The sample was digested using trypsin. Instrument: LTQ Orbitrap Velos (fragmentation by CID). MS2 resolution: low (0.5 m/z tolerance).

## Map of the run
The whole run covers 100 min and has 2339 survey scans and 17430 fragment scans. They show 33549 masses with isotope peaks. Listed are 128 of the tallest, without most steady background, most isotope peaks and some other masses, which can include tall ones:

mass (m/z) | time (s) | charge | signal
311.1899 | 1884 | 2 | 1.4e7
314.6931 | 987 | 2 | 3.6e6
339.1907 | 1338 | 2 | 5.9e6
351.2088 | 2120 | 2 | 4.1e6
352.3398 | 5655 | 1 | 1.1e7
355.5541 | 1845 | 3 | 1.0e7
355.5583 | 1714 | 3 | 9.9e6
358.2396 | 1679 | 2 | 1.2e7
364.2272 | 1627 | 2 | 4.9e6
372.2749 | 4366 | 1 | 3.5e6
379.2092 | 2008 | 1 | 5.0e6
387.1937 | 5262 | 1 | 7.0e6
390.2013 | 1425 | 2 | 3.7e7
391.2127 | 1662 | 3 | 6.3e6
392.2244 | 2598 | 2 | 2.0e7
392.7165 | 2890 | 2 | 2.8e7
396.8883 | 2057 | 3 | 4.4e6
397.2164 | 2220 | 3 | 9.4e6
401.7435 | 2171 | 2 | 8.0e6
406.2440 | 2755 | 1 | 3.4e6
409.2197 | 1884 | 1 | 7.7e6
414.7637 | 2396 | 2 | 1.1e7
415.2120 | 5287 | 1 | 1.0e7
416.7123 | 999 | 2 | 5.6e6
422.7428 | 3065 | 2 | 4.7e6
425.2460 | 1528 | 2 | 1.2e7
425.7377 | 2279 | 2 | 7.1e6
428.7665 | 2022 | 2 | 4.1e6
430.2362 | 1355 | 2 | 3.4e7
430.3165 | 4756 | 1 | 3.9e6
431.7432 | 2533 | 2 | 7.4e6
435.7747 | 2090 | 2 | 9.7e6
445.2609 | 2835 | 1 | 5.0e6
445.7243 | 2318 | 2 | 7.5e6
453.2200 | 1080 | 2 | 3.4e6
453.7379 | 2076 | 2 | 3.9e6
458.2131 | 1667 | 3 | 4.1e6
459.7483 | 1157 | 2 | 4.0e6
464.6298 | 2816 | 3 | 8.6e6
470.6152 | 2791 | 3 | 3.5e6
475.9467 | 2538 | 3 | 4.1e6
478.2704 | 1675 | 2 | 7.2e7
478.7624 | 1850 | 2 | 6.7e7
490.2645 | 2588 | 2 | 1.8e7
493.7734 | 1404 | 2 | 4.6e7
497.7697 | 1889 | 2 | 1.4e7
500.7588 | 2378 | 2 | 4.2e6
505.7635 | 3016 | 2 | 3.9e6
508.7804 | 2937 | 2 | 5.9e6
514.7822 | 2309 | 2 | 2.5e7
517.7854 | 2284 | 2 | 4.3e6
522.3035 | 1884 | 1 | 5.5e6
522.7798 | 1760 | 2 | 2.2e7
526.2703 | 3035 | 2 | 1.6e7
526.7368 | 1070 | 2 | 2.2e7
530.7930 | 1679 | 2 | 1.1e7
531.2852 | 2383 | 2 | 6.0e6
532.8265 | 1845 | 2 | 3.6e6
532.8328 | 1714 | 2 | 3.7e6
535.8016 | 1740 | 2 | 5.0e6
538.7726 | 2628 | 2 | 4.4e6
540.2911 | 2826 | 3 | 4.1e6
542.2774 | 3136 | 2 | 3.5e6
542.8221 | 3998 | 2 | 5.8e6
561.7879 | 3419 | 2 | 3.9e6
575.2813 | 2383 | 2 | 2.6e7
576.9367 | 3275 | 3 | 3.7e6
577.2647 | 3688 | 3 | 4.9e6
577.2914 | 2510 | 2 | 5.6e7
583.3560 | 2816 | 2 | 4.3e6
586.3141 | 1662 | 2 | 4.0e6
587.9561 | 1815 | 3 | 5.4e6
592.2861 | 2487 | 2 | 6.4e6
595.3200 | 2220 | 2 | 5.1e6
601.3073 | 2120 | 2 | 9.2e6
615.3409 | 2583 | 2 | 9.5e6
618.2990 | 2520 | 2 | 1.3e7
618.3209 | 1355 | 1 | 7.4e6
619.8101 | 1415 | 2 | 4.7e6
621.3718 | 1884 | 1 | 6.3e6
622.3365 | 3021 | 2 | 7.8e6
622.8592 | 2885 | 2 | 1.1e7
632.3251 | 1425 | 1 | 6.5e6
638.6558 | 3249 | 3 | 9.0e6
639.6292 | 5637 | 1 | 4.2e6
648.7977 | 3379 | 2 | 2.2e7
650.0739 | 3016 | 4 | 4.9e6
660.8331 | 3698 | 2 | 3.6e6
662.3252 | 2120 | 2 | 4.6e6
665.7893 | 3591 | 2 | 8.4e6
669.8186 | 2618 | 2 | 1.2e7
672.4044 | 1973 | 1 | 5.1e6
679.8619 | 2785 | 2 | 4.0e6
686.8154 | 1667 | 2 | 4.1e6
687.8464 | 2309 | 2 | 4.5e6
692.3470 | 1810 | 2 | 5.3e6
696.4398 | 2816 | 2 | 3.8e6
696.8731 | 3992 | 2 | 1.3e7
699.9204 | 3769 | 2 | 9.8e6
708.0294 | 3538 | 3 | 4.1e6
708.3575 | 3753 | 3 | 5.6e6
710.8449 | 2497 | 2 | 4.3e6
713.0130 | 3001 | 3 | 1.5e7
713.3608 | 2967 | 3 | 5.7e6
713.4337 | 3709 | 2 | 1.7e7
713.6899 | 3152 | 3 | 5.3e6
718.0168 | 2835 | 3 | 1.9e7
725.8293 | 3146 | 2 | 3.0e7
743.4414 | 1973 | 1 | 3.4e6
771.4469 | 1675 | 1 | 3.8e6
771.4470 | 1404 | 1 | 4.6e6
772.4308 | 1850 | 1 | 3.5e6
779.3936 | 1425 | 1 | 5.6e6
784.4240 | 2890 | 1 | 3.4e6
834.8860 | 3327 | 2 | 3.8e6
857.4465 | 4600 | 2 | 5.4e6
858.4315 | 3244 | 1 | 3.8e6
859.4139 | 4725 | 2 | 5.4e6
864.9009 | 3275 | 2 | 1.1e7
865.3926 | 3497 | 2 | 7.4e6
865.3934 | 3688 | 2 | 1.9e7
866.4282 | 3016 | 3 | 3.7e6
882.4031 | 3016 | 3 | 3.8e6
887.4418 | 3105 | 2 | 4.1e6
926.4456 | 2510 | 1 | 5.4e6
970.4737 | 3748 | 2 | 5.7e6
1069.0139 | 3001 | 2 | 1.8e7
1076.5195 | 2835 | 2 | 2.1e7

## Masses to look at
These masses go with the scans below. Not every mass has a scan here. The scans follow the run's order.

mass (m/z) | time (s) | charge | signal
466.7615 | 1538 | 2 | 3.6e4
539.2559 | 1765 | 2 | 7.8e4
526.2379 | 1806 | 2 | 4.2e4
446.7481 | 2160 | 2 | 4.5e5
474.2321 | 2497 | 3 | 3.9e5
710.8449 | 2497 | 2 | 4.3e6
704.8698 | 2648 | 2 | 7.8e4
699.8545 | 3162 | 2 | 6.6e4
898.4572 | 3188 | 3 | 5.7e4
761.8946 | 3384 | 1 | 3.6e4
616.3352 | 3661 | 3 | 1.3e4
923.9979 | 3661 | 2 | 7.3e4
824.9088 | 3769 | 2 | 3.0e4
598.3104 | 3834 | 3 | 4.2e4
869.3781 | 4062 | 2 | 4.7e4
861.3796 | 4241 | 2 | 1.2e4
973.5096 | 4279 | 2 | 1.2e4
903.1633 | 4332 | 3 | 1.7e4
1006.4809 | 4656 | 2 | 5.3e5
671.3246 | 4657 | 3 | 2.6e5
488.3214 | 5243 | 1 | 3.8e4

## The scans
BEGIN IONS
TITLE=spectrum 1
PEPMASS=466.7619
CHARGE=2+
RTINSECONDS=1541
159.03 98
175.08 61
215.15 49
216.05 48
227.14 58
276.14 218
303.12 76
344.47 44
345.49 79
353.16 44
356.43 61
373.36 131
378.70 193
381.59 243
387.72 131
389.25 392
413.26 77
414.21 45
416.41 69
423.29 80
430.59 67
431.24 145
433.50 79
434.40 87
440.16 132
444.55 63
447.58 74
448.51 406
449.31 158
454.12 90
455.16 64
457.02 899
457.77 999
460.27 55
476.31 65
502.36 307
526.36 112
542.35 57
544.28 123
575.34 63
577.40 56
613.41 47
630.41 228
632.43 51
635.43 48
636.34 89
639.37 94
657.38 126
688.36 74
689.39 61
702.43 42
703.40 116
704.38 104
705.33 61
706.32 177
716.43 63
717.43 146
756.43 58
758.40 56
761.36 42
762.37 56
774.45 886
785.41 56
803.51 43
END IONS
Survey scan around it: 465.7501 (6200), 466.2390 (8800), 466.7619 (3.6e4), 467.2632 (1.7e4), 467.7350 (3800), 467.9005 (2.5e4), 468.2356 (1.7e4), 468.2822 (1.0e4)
Ranking:
- SAGSQILTR - almost certain, 99%
Fragment matches:
* 159.03 = b2
* 175.08 = y1
* 276.14 = y2
* 303.12 = b4
* 387.72 = y7^2
* 389.25 = y3
* 413.26 = b5-H2O
* 423.29 = y8^2
* 431.24 = b5
* 457.77 = precursor-H2O^2
* 502.36 = y4
* 526.36 = b6-H2O
* 544.28 = b6
* 613.41 = y5-NH3
* 630.41 = y5
* 639.37 = b7-H2O
* 657.38 = b7
* 717.43 = y6
* 756.43 = y7-H2O
* 758.40 = b8
* 774.45 = y7

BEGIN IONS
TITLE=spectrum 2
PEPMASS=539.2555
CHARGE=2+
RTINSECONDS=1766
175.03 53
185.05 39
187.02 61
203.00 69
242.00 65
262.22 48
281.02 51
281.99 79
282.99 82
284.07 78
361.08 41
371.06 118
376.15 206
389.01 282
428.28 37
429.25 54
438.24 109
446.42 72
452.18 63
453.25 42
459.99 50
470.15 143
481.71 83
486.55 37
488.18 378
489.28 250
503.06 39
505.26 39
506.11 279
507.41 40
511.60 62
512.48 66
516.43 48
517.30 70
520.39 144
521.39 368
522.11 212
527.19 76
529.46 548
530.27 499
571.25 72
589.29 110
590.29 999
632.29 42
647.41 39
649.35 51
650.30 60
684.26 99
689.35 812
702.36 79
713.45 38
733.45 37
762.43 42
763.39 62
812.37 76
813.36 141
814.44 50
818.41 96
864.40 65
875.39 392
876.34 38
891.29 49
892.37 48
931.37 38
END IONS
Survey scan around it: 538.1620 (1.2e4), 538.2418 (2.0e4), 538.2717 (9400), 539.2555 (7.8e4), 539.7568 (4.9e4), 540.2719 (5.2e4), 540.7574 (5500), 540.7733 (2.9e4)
Ranking:
- DSGEVTLNDK - almost certain, 99%
Fragment matches:
* 175.03 = a2
* 185.05 = b2-H2O
* 203.00 = b2
* 242.00 = b3-H2O
* 262.22 = y2
* 361.08 = a4
* 371.06 = b4-H2O
* 376.15 = y3
* 389.01 = b4
* 438.24 = y8^2
* 470.15 = b5-H2O
* 481.71 = y9^2
* 488.18 = b5
* 489.28 = y4
* 571.25 = b6-H2O
* 589.29 = b6
* 590.29 = y5
* 684.26 = b7-H2O
* 689.35 = y6
* 702.36 = b7
* 818.41 = y7
* 875.39 = y8
* 876.34 = y8 13C
* 931.37 = b9

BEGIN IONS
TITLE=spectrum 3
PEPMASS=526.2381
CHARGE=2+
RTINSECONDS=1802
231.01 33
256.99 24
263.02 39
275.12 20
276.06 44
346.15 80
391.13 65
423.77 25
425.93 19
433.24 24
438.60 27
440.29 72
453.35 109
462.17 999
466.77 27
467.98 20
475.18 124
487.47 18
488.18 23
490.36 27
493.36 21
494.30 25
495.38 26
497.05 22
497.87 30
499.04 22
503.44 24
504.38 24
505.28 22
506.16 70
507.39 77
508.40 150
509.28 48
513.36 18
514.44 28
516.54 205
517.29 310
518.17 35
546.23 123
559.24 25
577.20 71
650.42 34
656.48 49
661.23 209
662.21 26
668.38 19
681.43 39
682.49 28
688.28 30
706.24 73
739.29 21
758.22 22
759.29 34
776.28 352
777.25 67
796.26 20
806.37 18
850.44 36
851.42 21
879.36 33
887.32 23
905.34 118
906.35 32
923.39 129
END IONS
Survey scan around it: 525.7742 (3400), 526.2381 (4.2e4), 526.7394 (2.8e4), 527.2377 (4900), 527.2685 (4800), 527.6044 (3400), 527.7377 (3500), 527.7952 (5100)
Ranking:
- GAFDDAEAQK - almost certain, 99%
Fragment matches:
* 275.12 = y2
* 276.06 = b3
* 346.15 = y3
* 391.13 = b4
* 453.35 = y8-H2O^2
* 462.17 = y8^2
* 475.18 = y4
* 488.18 = b5-H2O
* 506.16 = b5
* 517.29 = precursor-H2O^2
* 546.23 = y5
* 559.24 = b6-H2O
* 577.20 = b6
* 661.23 = y6
* 662.21 = y6 13C
* 688.28 = b7-H2O
* 706.24 = b7
* 758.22 = y7-H2O
* 776.28 = y7
* 887.32 = b9-H2O
* 905.34 = b9
* 923.39 = y8

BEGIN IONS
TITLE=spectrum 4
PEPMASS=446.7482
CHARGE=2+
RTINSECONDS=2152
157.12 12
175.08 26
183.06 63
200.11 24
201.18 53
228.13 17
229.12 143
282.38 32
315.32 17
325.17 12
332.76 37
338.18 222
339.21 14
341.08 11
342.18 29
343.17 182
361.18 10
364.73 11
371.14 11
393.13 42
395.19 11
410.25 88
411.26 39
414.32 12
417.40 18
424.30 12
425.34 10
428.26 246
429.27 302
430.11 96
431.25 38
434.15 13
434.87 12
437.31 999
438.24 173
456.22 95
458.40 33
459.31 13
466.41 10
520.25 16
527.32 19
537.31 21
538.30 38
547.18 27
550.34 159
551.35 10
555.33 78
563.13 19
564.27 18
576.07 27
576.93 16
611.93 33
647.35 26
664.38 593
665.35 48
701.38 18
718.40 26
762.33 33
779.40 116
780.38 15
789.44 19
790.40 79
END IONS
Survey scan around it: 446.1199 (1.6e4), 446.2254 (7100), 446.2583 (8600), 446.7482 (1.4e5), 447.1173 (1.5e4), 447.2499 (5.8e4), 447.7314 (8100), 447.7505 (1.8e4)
Ranking:
- LDNIVYR - almost certain, 99%
Fragment matches:
* 175.08 = y1
* 201.18 = a2
* 229.12 = b2
* 332.76 = y5^2
* 338.18 = y2
* 343.17 = b3
* 428.26 = a4
* 437.31 = y3
* 456.22 = b4
* 537.31 = b5-H2O
* 538.30 = b5-NH3
* 550.34 = y4
* 551.35 = y4 13C
* 555.33 = b5
* 647.35 = y5-NH3
* 664.38 = y5
* 665.35 = y5 13C
* 718.40 = b6
* 762.33 = y6-NH3
* 779.40 = y6
* 780.38 = y6 13C

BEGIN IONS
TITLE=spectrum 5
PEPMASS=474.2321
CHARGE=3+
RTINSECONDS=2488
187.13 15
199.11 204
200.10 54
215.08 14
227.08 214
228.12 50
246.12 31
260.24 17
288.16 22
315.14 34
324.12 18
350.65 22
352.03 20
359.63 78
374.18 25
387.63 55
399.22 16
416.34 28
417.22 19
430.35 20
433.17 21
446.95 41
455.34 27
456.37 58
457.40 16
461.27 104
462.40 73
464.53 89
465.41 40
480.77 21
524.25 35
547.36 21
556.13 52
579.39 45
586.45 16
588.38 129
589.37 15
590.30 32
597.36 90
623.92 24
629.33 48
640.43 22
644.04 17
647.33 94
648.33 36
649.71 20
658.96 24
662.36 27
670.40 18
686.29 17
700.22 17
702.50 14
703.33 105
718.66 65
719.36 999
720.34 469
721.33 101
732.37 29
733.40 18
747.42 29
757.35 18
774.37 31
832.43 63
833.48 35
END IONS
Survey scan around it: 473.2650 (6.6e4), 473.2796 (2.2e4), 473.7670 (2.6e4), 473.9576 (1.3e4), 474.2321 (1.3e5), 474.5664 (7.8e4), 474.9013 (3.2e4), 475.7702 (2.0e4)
Ranking:
- NLQEAFAGESQAR - almost certain, 99%
Fragment matches:
* 246.12 = y2
* 374.18 = y3
* 416.34 = b8^2
* 433.17 = y8^2
* 461.27 = y4
* 480.77 = b9^2
* 588.38 = b11^2 or y11-H2O^2
* 590.30 = y5
* 597.36 = y11^2
* 623.92 = b12^2
* 629.33 = y6-H2O
* 647.33 = y6
* 648.33 = y6 13C
* 703.33 = b6
* 774.37 = b7

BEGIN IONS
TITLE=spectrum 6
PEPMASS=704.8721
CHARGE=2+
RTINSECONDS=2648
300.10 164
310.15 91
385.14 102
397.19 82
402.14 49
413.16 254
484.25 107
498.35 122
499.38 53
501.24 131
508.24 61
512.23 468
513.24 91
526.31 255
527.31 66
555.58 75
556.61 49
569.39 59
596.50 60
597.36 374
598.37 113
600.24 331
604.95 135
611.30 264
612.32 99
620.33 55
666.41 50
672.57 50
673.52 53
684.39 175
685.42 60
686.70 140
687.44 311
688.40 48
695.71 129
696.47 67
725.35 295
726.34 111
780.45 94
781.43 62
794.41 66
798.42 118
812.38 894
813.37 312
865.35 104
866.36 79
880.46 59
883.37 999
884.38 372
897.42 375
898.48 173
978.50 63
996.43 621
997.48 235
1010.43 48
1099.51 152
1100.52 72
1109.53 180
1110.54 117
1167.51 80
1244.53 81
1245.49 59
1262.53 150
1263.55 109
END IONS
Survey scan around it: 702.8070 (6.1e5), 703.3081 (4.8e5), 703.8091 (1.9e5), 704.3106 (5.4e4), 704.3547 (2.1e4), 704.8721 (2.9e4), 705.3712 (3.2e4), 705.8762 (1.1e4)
Ranking:
- AEVILASNVN[Deamidated]SYK - almost certain, 98%
Fragment matches:
* 300.10 = b3
* 310.15 = y2
* 385.14 = a4
* 397.19 = y3
* 413.16 = b4
* 498.35 = a5
* 508.24 = b5-H2O
* 512.23 = y4
* 513.24 = y4 13C
* 526.31 = b5
* 527.31 = b5 13C
* 569.39 = a6
* 597.36 = b6
* 598.37 = b6 13C
* 604.95 = y11^2
* 611.30 = y5
* 612.32 = y5 13C
* 666.41 = b7-H2O
* 684.39 = b7
* 685.42 = b7 13C
* 695.71 = precursor-H2O^2
* 725.35 = y6
* 726.34 = y6 13C
* 780.45 = b8-H2O
* 794.41 = y7-H2O
* 798.42 = b8
* 812.38 = y7
* 813.37 = y7 13C
* 865.35 = y8-H2O
* 880.46 = b9-NH3
* 883.37 = y8
* 884.38 = y8 13C
* 897.42 = b9
* 898.48 = b9 13C
* 978.50 = y9-H2O
* 996.43 = y9
* 997.48 = y9 13C
* 1099.51 = b11
* 1100.52 = b11 13C
* 1109.53 = y10
* 1110.54 = y10 13C
* 1244.53 = b12-H2O
* 1262.53 = b12
* 1263.55 = b12 13C

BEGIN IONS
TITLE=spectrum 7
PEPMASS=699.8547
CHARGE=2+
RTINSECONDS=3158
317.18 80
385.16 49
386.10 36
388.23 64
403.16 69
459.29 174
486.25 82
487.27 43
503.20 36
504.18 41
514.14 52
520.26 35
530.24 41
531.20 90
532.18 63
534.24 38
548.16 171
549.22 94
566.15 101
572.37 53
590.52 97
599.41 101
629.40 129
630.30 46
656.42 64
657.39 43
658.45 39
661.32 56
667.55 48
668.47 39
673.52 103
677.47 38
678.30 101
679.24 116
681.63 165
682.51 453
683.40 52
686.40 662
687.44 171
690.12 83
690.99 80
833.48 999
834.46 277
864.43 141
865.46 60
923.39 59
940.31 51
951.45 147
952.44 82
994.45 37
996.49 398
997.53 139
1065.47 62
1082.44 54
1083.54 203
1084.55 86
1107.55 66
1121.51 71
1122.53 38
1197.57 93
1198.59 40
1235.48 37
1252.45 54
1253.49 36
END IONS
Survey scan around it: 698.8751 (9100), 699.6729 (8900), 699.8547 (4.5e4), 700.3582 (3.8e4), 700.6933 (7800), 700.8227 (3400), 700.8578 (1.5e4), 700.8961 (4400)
Ranking:
- SNNSYFGGIAAGLK - almost certain, 99%
Fragment matches:
* 317.18 = y3
* 385.16 = b4-H2O
* 388.23 = y4
* 403.16 = b4
* 459.29 = y5
* 548.16 = b5-H2O
* 566.15 = b5
* 572.37 = y6
* 590.52 = y12-H2O^2
* 599.41 = y12^2
* 629.40 = y7
* 630.30 = y7 13C
* 656.42 = y13^2
* 686.40 = y8
* 687.44 = y8 13C
* 833.48 = y9
* 834.46 = y9 13C
* 923.39 = b9-NH3
* 940.31 = b9
* 994.45 = b10-NH3
* 996.49 = y10
* 997.53 = y10 13C
* 1082.44 = b11
* 1083.54 = y11
* 1084.55 = y11 13C
* 1121.51 = b12-H2O
* 1197.57 = y12
* 1198.59 = y12 13C
* 1235.48 = b13-NH3
* 1252.45 = b13
* 1253.49 = b13 13C

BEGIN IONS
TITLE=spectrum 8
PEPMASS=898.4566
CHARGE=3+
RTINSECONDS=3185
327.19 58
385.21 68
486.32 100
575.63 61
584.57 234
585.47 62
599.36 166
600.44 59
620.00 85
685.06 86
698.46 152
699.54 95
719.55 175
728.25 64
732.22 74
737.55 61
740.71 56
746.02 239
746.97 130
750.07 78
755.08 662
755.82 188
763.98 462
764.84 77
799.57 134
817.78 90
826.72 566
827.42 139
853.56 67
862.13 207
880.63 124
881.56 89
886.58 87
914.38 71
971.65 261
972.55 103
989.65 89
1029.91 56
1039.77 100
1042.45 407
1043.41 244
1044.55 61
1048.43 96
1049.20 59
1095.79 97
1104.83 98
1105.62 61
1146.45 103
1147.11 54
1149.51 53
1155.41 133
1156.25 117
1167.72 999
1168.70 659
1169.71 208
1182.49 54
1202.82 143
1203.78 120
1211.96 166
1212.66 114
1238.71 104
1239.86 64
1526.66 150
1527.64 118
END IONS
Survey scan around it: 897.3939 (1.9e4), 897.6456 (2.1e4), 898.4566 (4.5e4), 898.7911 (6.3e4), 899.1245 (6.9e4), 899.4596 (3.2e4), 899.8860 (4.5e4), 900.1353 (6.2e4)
Ranking:
- SQHEM[Oxidation]DGLGAPQTSAPVATTVITIPR - almost certain, 98%
Fragment matches:
* 385.21 = y3
* 486.32 = y4
* 584.57 = y11^2
* 599.36 = y5
* 600.44 = y5 13C
* 620.00 = y12^2
* 685.06 = b13^2
* 698.46 = y6
* 719.55 = b14-H2O^2
* 728.25 = b14^2
* 755.08 = b15-H2O^2
* 763.98 = b15^2
* 799.57 = y7
* 826.72 = y16^2
* 862.13 = y17^2 or b17^2
* 914.38 = b8
* 971.65 = y9
* 972.55 = y9 13C
* 989.65 = b20-H2O^2
* 1042.45 = b10
* 1043.41 = b10 13C
* 1048.43 = b21^2
* 1095.79 = b22-H2O^2
* 1104.83 = b22^2
* 1155.41 = b23^2
* 1167.72 = y11
* 1168.70 = y11 13C
* 1202.82 = b24-H2O^2
* 1211.96 = b24^2
* 1238.71 = y12
* 1526.66 = b15
* 1527.64 = b15 13C

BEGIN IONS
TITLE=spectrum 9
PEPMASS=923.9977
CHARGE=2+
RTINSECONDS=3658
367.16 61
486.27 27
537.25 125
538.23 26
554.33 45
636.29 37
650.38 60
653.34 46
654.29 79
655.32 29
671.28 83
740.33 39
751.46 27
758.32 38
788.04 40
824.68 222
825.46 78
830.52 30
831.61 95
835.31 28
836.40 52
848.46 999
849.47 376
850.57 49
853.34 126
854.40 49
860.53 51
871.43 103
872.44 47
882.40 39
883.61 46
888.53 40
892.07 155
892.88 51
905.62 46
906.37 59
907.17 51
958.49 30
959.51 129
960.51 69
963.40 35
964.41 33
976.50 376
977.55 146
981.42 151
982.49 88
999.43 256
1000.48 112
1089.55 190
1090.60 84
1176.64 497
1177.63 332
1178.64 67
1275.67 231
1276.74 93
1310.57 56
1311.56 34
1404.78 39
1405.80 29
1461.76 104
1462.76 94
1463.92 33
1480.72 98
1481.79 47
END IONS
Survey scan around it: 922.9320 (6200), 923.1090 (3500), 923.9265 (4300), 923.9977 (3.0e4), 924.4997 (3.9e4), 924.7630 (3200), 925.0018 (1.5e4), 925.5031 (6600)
Ranking:
- GQSLGEVSLQPTLGIGYK - almost certain, 99%
Fragment matches:
* 367.16 = y3
* 537.25 = y5
* 538.23 = y5 13C
* 554.33 = b6-H2O
* 650.38 = y6
* 653.34 = b7-H2O
* 654.29 = b7-NH3
* 655.32 = b7-NH3 13C
* 671.28 = b7
* 740.33 = b8-H2O
* 751.46 = y7
* 758.32 = b8
* 788.04 = y15^2
* 830.52 = y8-H2O
* 831.61 = y16^2
* 848.46 = y8
* 849.47 = y8 13C
* 853.34 = b9-H2O
* 871.43 = b9
* 872.44 = b9 13C
* 958.49 = y9-H2O
* 959.51 = y9-NH3
* 960.51 = y9-NH3 13C
* 976.50 = y9
* 977.55 = y9 13C
* 981.42 = b10-H2O
* 982.49 = b10-H2O 13C
* 999.43 = b10
* 1000.48 = b10 13C
* 1089.55 = y10
* 1090.60 = y10 13C
* 1176.64 = y11
* 1177.63 = y11 13C
* 1275.67 = y12
* 1276.74 = y12 13C
* 1310.57 = b13
* 1311.56 = b13 13C
* 1404.78 = y13
* 1405.80 = y13 13C
* 1461.76 = y14
* 1480.72 = b15
* 1481.79 = b15 13C

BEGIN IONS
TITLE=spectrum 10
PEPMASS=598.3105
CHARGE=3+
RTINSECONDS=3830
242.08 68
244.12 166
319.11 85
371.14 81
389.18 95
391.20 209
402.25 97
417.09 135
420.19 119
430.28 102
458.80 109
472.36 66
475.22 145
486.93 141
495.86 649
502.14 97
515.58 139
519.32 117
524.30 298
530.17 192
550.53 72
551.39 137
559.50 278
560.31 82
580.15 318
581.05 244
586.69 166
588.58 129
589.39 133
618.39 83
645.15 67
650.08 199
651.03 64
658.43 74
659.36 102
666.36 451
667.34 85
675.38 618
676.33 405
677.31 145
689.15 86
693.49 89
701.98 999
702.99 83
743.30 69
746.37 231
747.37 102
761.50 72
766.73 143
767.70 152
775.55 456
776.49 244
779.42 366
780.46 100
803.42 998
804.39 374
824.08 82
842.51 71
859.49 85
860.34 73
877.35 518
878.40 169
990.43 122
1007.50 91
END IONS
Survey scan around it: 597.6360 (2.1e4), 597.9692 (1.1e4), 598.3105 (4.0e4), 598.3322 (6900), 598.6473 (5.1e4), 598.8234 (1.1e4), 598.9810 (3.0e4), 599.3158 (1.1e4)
Ranking:
- LQETGFSNLGAGNLFPK - almost certain, 99%
Fragment matches:
* 242.08 = b2
* 244.12 = y2
* 371.14 = b3
* 391.20 = y3
* 402.25 = y8^2
* 430.28 = b8-H2O^2
* 458.80 = y9^2
* 472.36 = b4
* 486.93 = b9-H2O^2
* 495.86 = b9^2
* 524.30 = b10^2
* 559.50 = y11^2
* 588.58 = b12^2
* 618.39 = y5
* 645.15 = b13^2
* 675.38 = y6
* 701.98 = b14^2
* 746.37 = y7
* 747.37 = y7 13C
* 775.55 = b15^2
* 803.42 = y8
* 804.39 = y8 13C
* 824.08 = b16^2
* 877.35 = b8
* 878.40 = b8 13C
* 990.43 = b9

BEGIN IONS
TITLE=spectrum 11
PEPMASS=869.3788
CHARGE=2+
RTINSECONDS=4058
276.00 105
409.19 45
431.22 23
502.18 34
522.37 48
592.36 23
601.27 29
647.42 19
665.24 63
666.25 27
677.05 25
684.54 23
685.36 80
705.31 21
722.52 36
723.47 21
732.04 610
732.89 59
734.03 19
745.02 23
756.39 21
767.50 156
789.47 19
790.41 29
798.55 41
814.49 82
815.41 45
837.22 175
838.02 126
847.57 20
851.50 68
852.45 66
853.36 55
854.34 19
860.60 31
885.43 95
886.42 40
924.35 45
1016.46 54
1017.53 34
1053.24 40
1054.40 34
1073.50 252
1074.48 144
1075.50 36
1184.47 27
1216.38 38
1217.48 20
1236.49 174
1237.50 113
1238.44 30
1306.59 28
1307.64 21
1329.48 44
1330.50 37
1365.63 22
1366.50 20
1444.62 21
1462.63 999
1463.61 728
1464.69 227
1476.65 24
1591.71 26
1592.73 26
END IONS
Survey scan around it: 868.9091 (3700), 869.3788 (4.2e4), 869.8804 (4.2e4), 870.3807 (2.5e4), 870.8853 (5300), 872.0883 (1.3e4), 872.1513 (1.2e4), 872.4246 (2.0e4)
Ranking:
- M[Oxidation]GAPEYGMAEYLFDK - almost certain, 99%
Fragment matches:
* 276.00 = b3
* 409.19 = y3
* 502.18 = b5
* 522.37 = y4
* 665.24 = b6
* 666.25 = b6 13C
* 685.36 = y5
* 732.04 = y12^2
* 767.50 = y13^2
* 814.49 = y6
* 815.41 = y6 13C
* 853.36 = b8
* 854.34 = b8 13C
* 885.43 = y7
* 886.42 = y7 13C
* 924.35 = b9
* 1016.46 = y8
* 1017.53 = y8 13C
* 1073.50 = y9
* 1074.48 = y9 13C
* 1216.38 = b11
* 1217.48 = b11 13C
* 1236.49 = y10
* 1237.50 = y10 13C
* 1329.48 = b12
* 1330.50 = b12 13C
* 1365.63 = y11
* 1366.50 = y11 13C
* 1444.62 = y12-H2O
* 1462.63 = y12
* 1463.61 = y12 13C
* 1476.65 = b13
* 1591.71 = b14
* 1592.73 = b14 13C

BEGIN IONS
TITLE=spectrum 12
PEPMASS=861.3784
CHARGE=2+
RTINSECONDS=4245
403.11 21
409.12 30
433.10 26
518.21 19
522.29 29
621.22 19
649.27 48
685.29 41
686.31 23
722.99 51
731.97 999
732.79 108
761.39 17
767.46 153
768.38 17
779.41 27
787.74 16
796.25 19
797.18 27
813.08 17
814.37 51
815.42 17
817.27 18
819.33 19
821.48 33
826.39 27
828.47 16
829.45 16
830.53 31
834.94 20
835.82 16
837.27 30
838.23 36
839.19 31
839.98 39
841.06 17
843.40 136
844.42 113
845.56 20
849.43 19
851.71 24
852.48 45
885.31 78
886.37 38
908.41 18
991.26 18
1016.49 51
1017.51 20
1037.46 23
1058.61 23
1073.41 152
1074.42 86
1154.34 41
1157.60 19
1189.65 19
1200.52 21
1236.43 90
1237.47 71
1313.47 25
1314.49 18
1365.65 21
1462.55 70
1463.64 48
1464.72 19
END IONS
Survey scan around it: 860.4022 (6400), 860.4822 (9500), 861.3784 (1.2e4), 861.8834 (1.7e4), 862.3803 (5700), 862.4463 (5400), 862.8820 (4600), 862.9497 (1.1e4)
Compared with scan 11, the neutral mass is about 16.00 Da lighter. The peaks in common include scan 11's y7, y8, y9, y10, y11, y12, y12^2 and y13^2. Shifted by that mass: scan 11's b6 to 649.27, b8 to 837.27, b11 to 1200.52, b12 to 1313.47.
Ranking:
- MGAPEYGMAEYLFDK - almost certain, 99%
Fragment matches:
* 409.12 = y3
* 522.29 = y4
* 649.27 = b6
* 685.29 = y5
* 686.31 = y5 13C
* 731.97 = y12^2
* 767.46 = y13^2
* 814.37 = y6
* 815.42 = y6 13C
* 837.27 = b8
* 852.48 = precursor-H2O^2
* 885.31 = y7
* 886.37 = y7 13C
* 1016.49 = y8
* 1017.51 = y8 13C
* 1037.46 = b10
* 1073.41 = y9
* 1074.42 = y9 13C
* 1200.52 = b11
* 1236.43 = y10
* 1237.47 = y10 13C
* 1313.47 = b12
* 1314.49 = b12 13C
* 1365.65 = y11
* 1462.55 = y12
* 1463.64 = y12 13C

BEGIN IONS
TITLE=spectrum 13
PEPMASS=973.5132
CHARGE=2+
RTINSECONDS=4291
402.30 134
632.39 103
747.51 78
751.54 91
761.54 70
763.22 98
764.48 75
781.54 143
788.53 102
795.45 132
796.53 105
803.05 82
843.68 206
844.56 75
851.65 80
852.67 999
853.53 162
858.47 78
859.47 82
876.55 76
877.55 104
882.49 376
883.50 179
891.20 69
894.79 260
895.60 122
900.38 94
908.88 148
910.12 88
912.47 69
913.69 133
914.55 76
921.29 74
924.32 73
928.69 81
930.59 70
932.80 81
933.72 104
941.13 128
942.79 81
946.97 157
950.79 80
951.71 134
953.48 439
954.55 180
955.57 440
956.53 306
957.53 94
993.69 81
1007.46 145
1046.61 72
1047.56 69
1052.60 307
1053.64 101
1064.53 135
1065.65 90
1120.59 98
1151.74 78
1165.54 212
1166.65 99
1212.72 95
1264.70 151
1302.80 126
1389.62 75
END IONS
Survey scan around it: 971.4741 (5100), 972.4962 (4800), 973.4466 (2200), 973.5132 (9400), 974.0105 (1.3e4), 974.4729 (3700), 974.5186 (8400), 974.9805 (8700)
Ranking:
- EIPAGTLVLVASYDDPGTK - almost certain, 99%
Fragment matches:
* 402.30 = y4
* 632.39 = y6
* 764.48 = b8-NH3
* 781.54 = b8
* 795.45 = y7
* 852.67 = y17^2
* 876.55 = b9-H2O
* 882.49 = y8
* 883.50 = y8 13C
* 953.48 = y9
* 954.55 = y9 13C
* 993.69 = b10
* 1046.61 = b11-H2O
* 1052.60 = y10
* 1053.64 = y10 13C
* 1151.74 = b12
* 1165.54 = y11
* 1166.65 = y11 13C
* 1264.70 = y12

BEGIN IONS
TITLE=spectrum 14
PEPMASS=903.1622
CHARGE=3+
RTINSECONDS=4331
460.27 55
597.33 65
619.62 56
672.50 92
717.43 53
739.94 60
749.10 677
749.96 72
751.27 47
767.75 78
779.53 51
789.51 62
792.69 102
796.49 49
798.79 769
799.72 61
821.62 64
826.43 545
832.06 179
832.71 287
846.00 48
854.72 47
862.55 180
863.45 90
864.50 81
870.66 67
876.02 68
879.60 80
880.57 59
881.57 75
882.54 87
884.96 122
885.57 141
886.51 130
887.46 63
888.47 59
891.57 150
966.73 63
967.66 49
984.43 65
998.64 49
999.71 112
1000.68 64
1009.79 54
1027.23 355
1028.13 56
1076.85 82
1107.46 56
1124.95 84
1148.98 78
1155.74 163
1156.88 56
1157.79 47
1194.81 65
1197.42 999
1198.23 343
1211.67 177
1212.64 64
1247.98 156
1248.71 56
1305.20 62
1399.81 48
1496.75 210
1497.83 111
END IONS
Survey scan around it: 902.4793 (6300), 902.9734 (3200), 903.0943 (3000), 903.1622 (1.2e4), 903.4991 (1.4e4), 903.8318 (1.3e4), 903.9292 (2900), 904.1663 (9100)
Ranking:
- VNTPGSVSEIKVPEN[Deamidated]GVLTILVSPEK - highly likely, 95%
Fragment matches:
* 460.27 = y4
* 672.50 = y6
* 749.10 = y14^2
* 792.69 = y23-H2O^3
* 798.79 = y15^2 or y23^3
* 862.55 = y16^2
* 984.43 = b10
* 999.71 = y9
* 1000.68 = y9 13C
* 1027.23 = y19^2
* 1076.85 = y20^2
* 1124.95 = b22^2
* 1148.98 = y22^2
* 1155.74 = y11
* 1156.88 = y11 13C
* 1197.42 = y23^2
* 1211.67 = b12
* 1212.64 = b12 13C
* 1247.98 = y24^2
* 1399.81 = y13
* 1496.75 = y14
* 1497.83 = y14 13C

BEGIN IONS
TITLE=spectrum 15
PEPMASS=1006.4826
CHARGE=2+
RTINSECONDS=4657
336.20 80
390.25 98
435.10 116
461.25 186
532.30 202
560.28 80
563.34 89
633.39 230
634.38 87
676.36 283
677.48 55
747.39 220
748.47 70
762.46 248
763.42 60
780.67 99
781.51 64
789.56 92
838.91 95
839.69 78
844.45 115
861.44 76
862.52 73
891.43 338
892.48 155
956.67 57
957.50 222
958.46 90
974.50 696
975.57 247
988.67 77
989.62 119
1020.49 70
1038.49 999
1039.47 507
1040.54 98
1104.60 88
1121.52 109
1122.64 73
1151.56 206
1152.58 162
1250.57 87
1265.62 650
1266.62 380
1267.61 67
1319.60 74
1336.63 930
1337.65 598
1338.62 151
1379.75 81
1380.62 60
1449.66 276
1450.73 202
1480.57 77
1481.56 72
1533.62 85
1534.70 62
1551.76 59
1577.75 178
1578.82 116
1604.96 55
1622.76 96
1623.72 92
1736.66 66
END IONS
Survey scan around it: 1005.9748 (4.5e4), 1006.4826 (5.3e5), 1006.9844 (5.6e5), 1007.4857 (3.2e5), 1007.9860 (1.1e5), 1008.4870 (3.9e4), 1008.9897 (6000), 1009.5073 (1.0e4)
Ranking:
- DGYVQIANIFEETAANEK - almost certain, 99%
Fragment matches:
* 336.20 = b3
* 390.25 = y3
* 435.10 = b4
* 461.25 = y4
* 532.30 = y5
* 563.34 = b5
* 633.39 = y6
* 634.38 = y6 13C
* 676.36 = b6
* 677.48 = b6 13C
* 747.39 = b7
* 748.47 = b7 13C
* 762.46 = y7
* 763.42 = y7 13C
* 789.56 = y14^2
* 838.91 = y15^2
* 844.45 = b8-NH3
* 861.44 = b8
* 891.43 = y8
* 892.48 = y8 13C
* 957.50 = b9-NH3
* 958.46 = b9-NH3 13C
* 974.50 = b9
* 975.57 = b9 13C
* 1020.49 = y9-H2O
* 1038.49 = y9
* 1039.47 = y9 13C
* 1104.60 = b10-NH3
* 1121.52 = b10
* 1122.64 = b10 13C
* 1151.56 = y10
* 1152.58 = y10 13C
* 1250.57 = b11
* 1265.62 = y11
* 1266.62 = y11 13C
* 1319.60 = y12-NH3
* 1336.63 = y12
* 1337.65 = y12 13C
* 1379.75 = b12
* 1380.62 = b12 13C
* 1449.66 = y13
* 1450.73 = y13 13C
* 1480.57 = b13
* 1481.56 = b13 13C
* 1551.76 = b14
* 1577.75 = y14
* 1578.82 = y14 13C
* 1622.76 = b15
* 1623.72 = b15 13C

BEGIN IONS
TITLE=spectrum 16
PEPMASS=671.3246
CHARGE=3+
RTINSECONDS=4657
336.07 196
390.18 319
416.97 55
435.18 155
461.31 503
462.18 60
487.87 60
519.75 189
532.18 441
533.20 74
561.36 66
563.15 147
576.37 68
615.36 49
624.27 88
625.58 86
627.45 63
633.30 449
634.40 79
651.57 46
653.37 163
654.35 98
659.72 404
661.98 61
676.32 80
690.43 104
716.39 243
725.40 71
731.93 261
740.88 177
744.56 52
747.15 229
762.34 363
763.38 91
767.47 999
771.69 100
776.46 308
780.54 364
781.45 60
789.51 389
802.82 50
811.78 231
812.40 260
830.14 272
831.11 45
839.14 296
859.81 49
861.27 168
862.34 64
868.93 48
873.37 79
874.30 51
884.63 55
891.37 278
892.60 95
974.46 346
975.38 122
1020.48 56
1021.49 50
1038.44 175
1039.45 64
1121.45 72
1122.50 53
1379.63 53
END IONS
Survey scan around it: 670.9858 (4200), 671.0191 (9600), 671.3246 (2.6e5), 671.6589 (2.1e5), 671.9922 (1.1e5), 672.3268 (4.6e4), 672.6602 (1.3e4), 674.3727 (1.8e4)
Same neutral mass as scan 15, in a different charge state and at about the same time. Recurring here: scan 15's y4, y5, y6, y7, y8, y9, y14^2 and y15^2.
Ranking:
- DGYVQIANIFEETAANEK - almost certain, 99%
Fragment matches:
* 336.07 = b3
* 390.18 = y3
* 435.18 = b4
* 461.31 = y4
* 462.18 = y4 13C
* 487.87 = b9^2
* 519.75 = y9^2
* 532.18 = y5
* 533.20 = y5 13C
* 561.36 = b10^2
* 563.15 = b5
* 576.37 = y10^2
* 615.36 = y6-H2O
* 624.27 = y11-H2O^2
* 625.58 = b11^2
* 633.30 = y6
* 634.40 = y6 13C
* 676.32 = b6
* 690.43 = b12^2
* 716.39 = y13-H2O^2
* 725.40 = y13^2
* 731.93 = b13-H2O^2
* 740.88 = b13^2
* 762.34 = y7
* 763.38 = y7 13C
* 767.47 = b14-H2O^2
* 776.46 = b14^2
* 780.54 = y14-H2O^2
* 789.51 = y14^2
* 802.82 = b15-H2O^2
* 811.78 = b15^2
* 830.14 = y15-H2O^2
* 839.14 = y15^2
* 861.27 = b8
* 862.34 = b8 13C
* 868.93 = b16^2
* 873.37 = y8-H2O
* 891.37 = y8
* 974.46 = b9
* 975.38 = b9 13C
* 1020.48 = y9-H2O
* 1038.44 = y9
* 1039.45 = y9 13C
* 1121.45 = b10
* 1122.50 = b10 13C
* 1379.63 = b12

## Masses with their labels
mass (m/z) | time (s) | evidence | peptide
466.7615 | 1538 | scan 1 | SAGSQILTR
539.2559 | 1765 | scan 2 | DSGEVTLNDK
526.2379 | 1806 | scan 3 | GAFDDAEAQK
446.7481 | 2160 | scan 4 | LDNIVYR
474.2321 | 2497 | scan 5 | NLQEAFAGESQAR
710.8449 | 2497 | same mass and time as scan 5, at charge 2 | NLQEAFAGESQAR
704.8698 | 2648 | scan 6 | AEVILASNVN[Deamidated]SYK
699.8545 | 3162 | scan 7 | SNNSYFGGIAAGLK
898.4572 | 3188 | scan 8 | SQHEM[Oxidation]DGLGAPQTSAPVATTVITIPR
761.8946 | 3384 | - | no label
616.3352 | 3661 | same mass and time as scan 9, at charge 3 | GQSLGEVSLQPTLGIGYK
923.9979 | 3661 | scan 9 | GQSLGEVSLQPTLGIGYK
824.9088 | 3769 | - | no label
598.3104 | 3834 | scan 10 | LQETGFSNLGAGNLFPK
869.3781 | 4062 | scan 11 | M[Oxidation]GAPEYGMAEYLFDK
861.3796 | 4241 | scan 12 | MGAPEYGMAEYLFDK
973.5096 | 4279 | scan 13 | EIPAGTLVLVASYDDPGTK
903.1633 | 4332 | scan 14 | VNTPGSVSEIKVPEN[Deamidated]GVLTILVSPEK
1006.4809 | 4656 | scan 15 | DGYVQIANIFEETAANEK
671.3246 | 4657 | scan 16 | DGYVQIANIFEETAANEK
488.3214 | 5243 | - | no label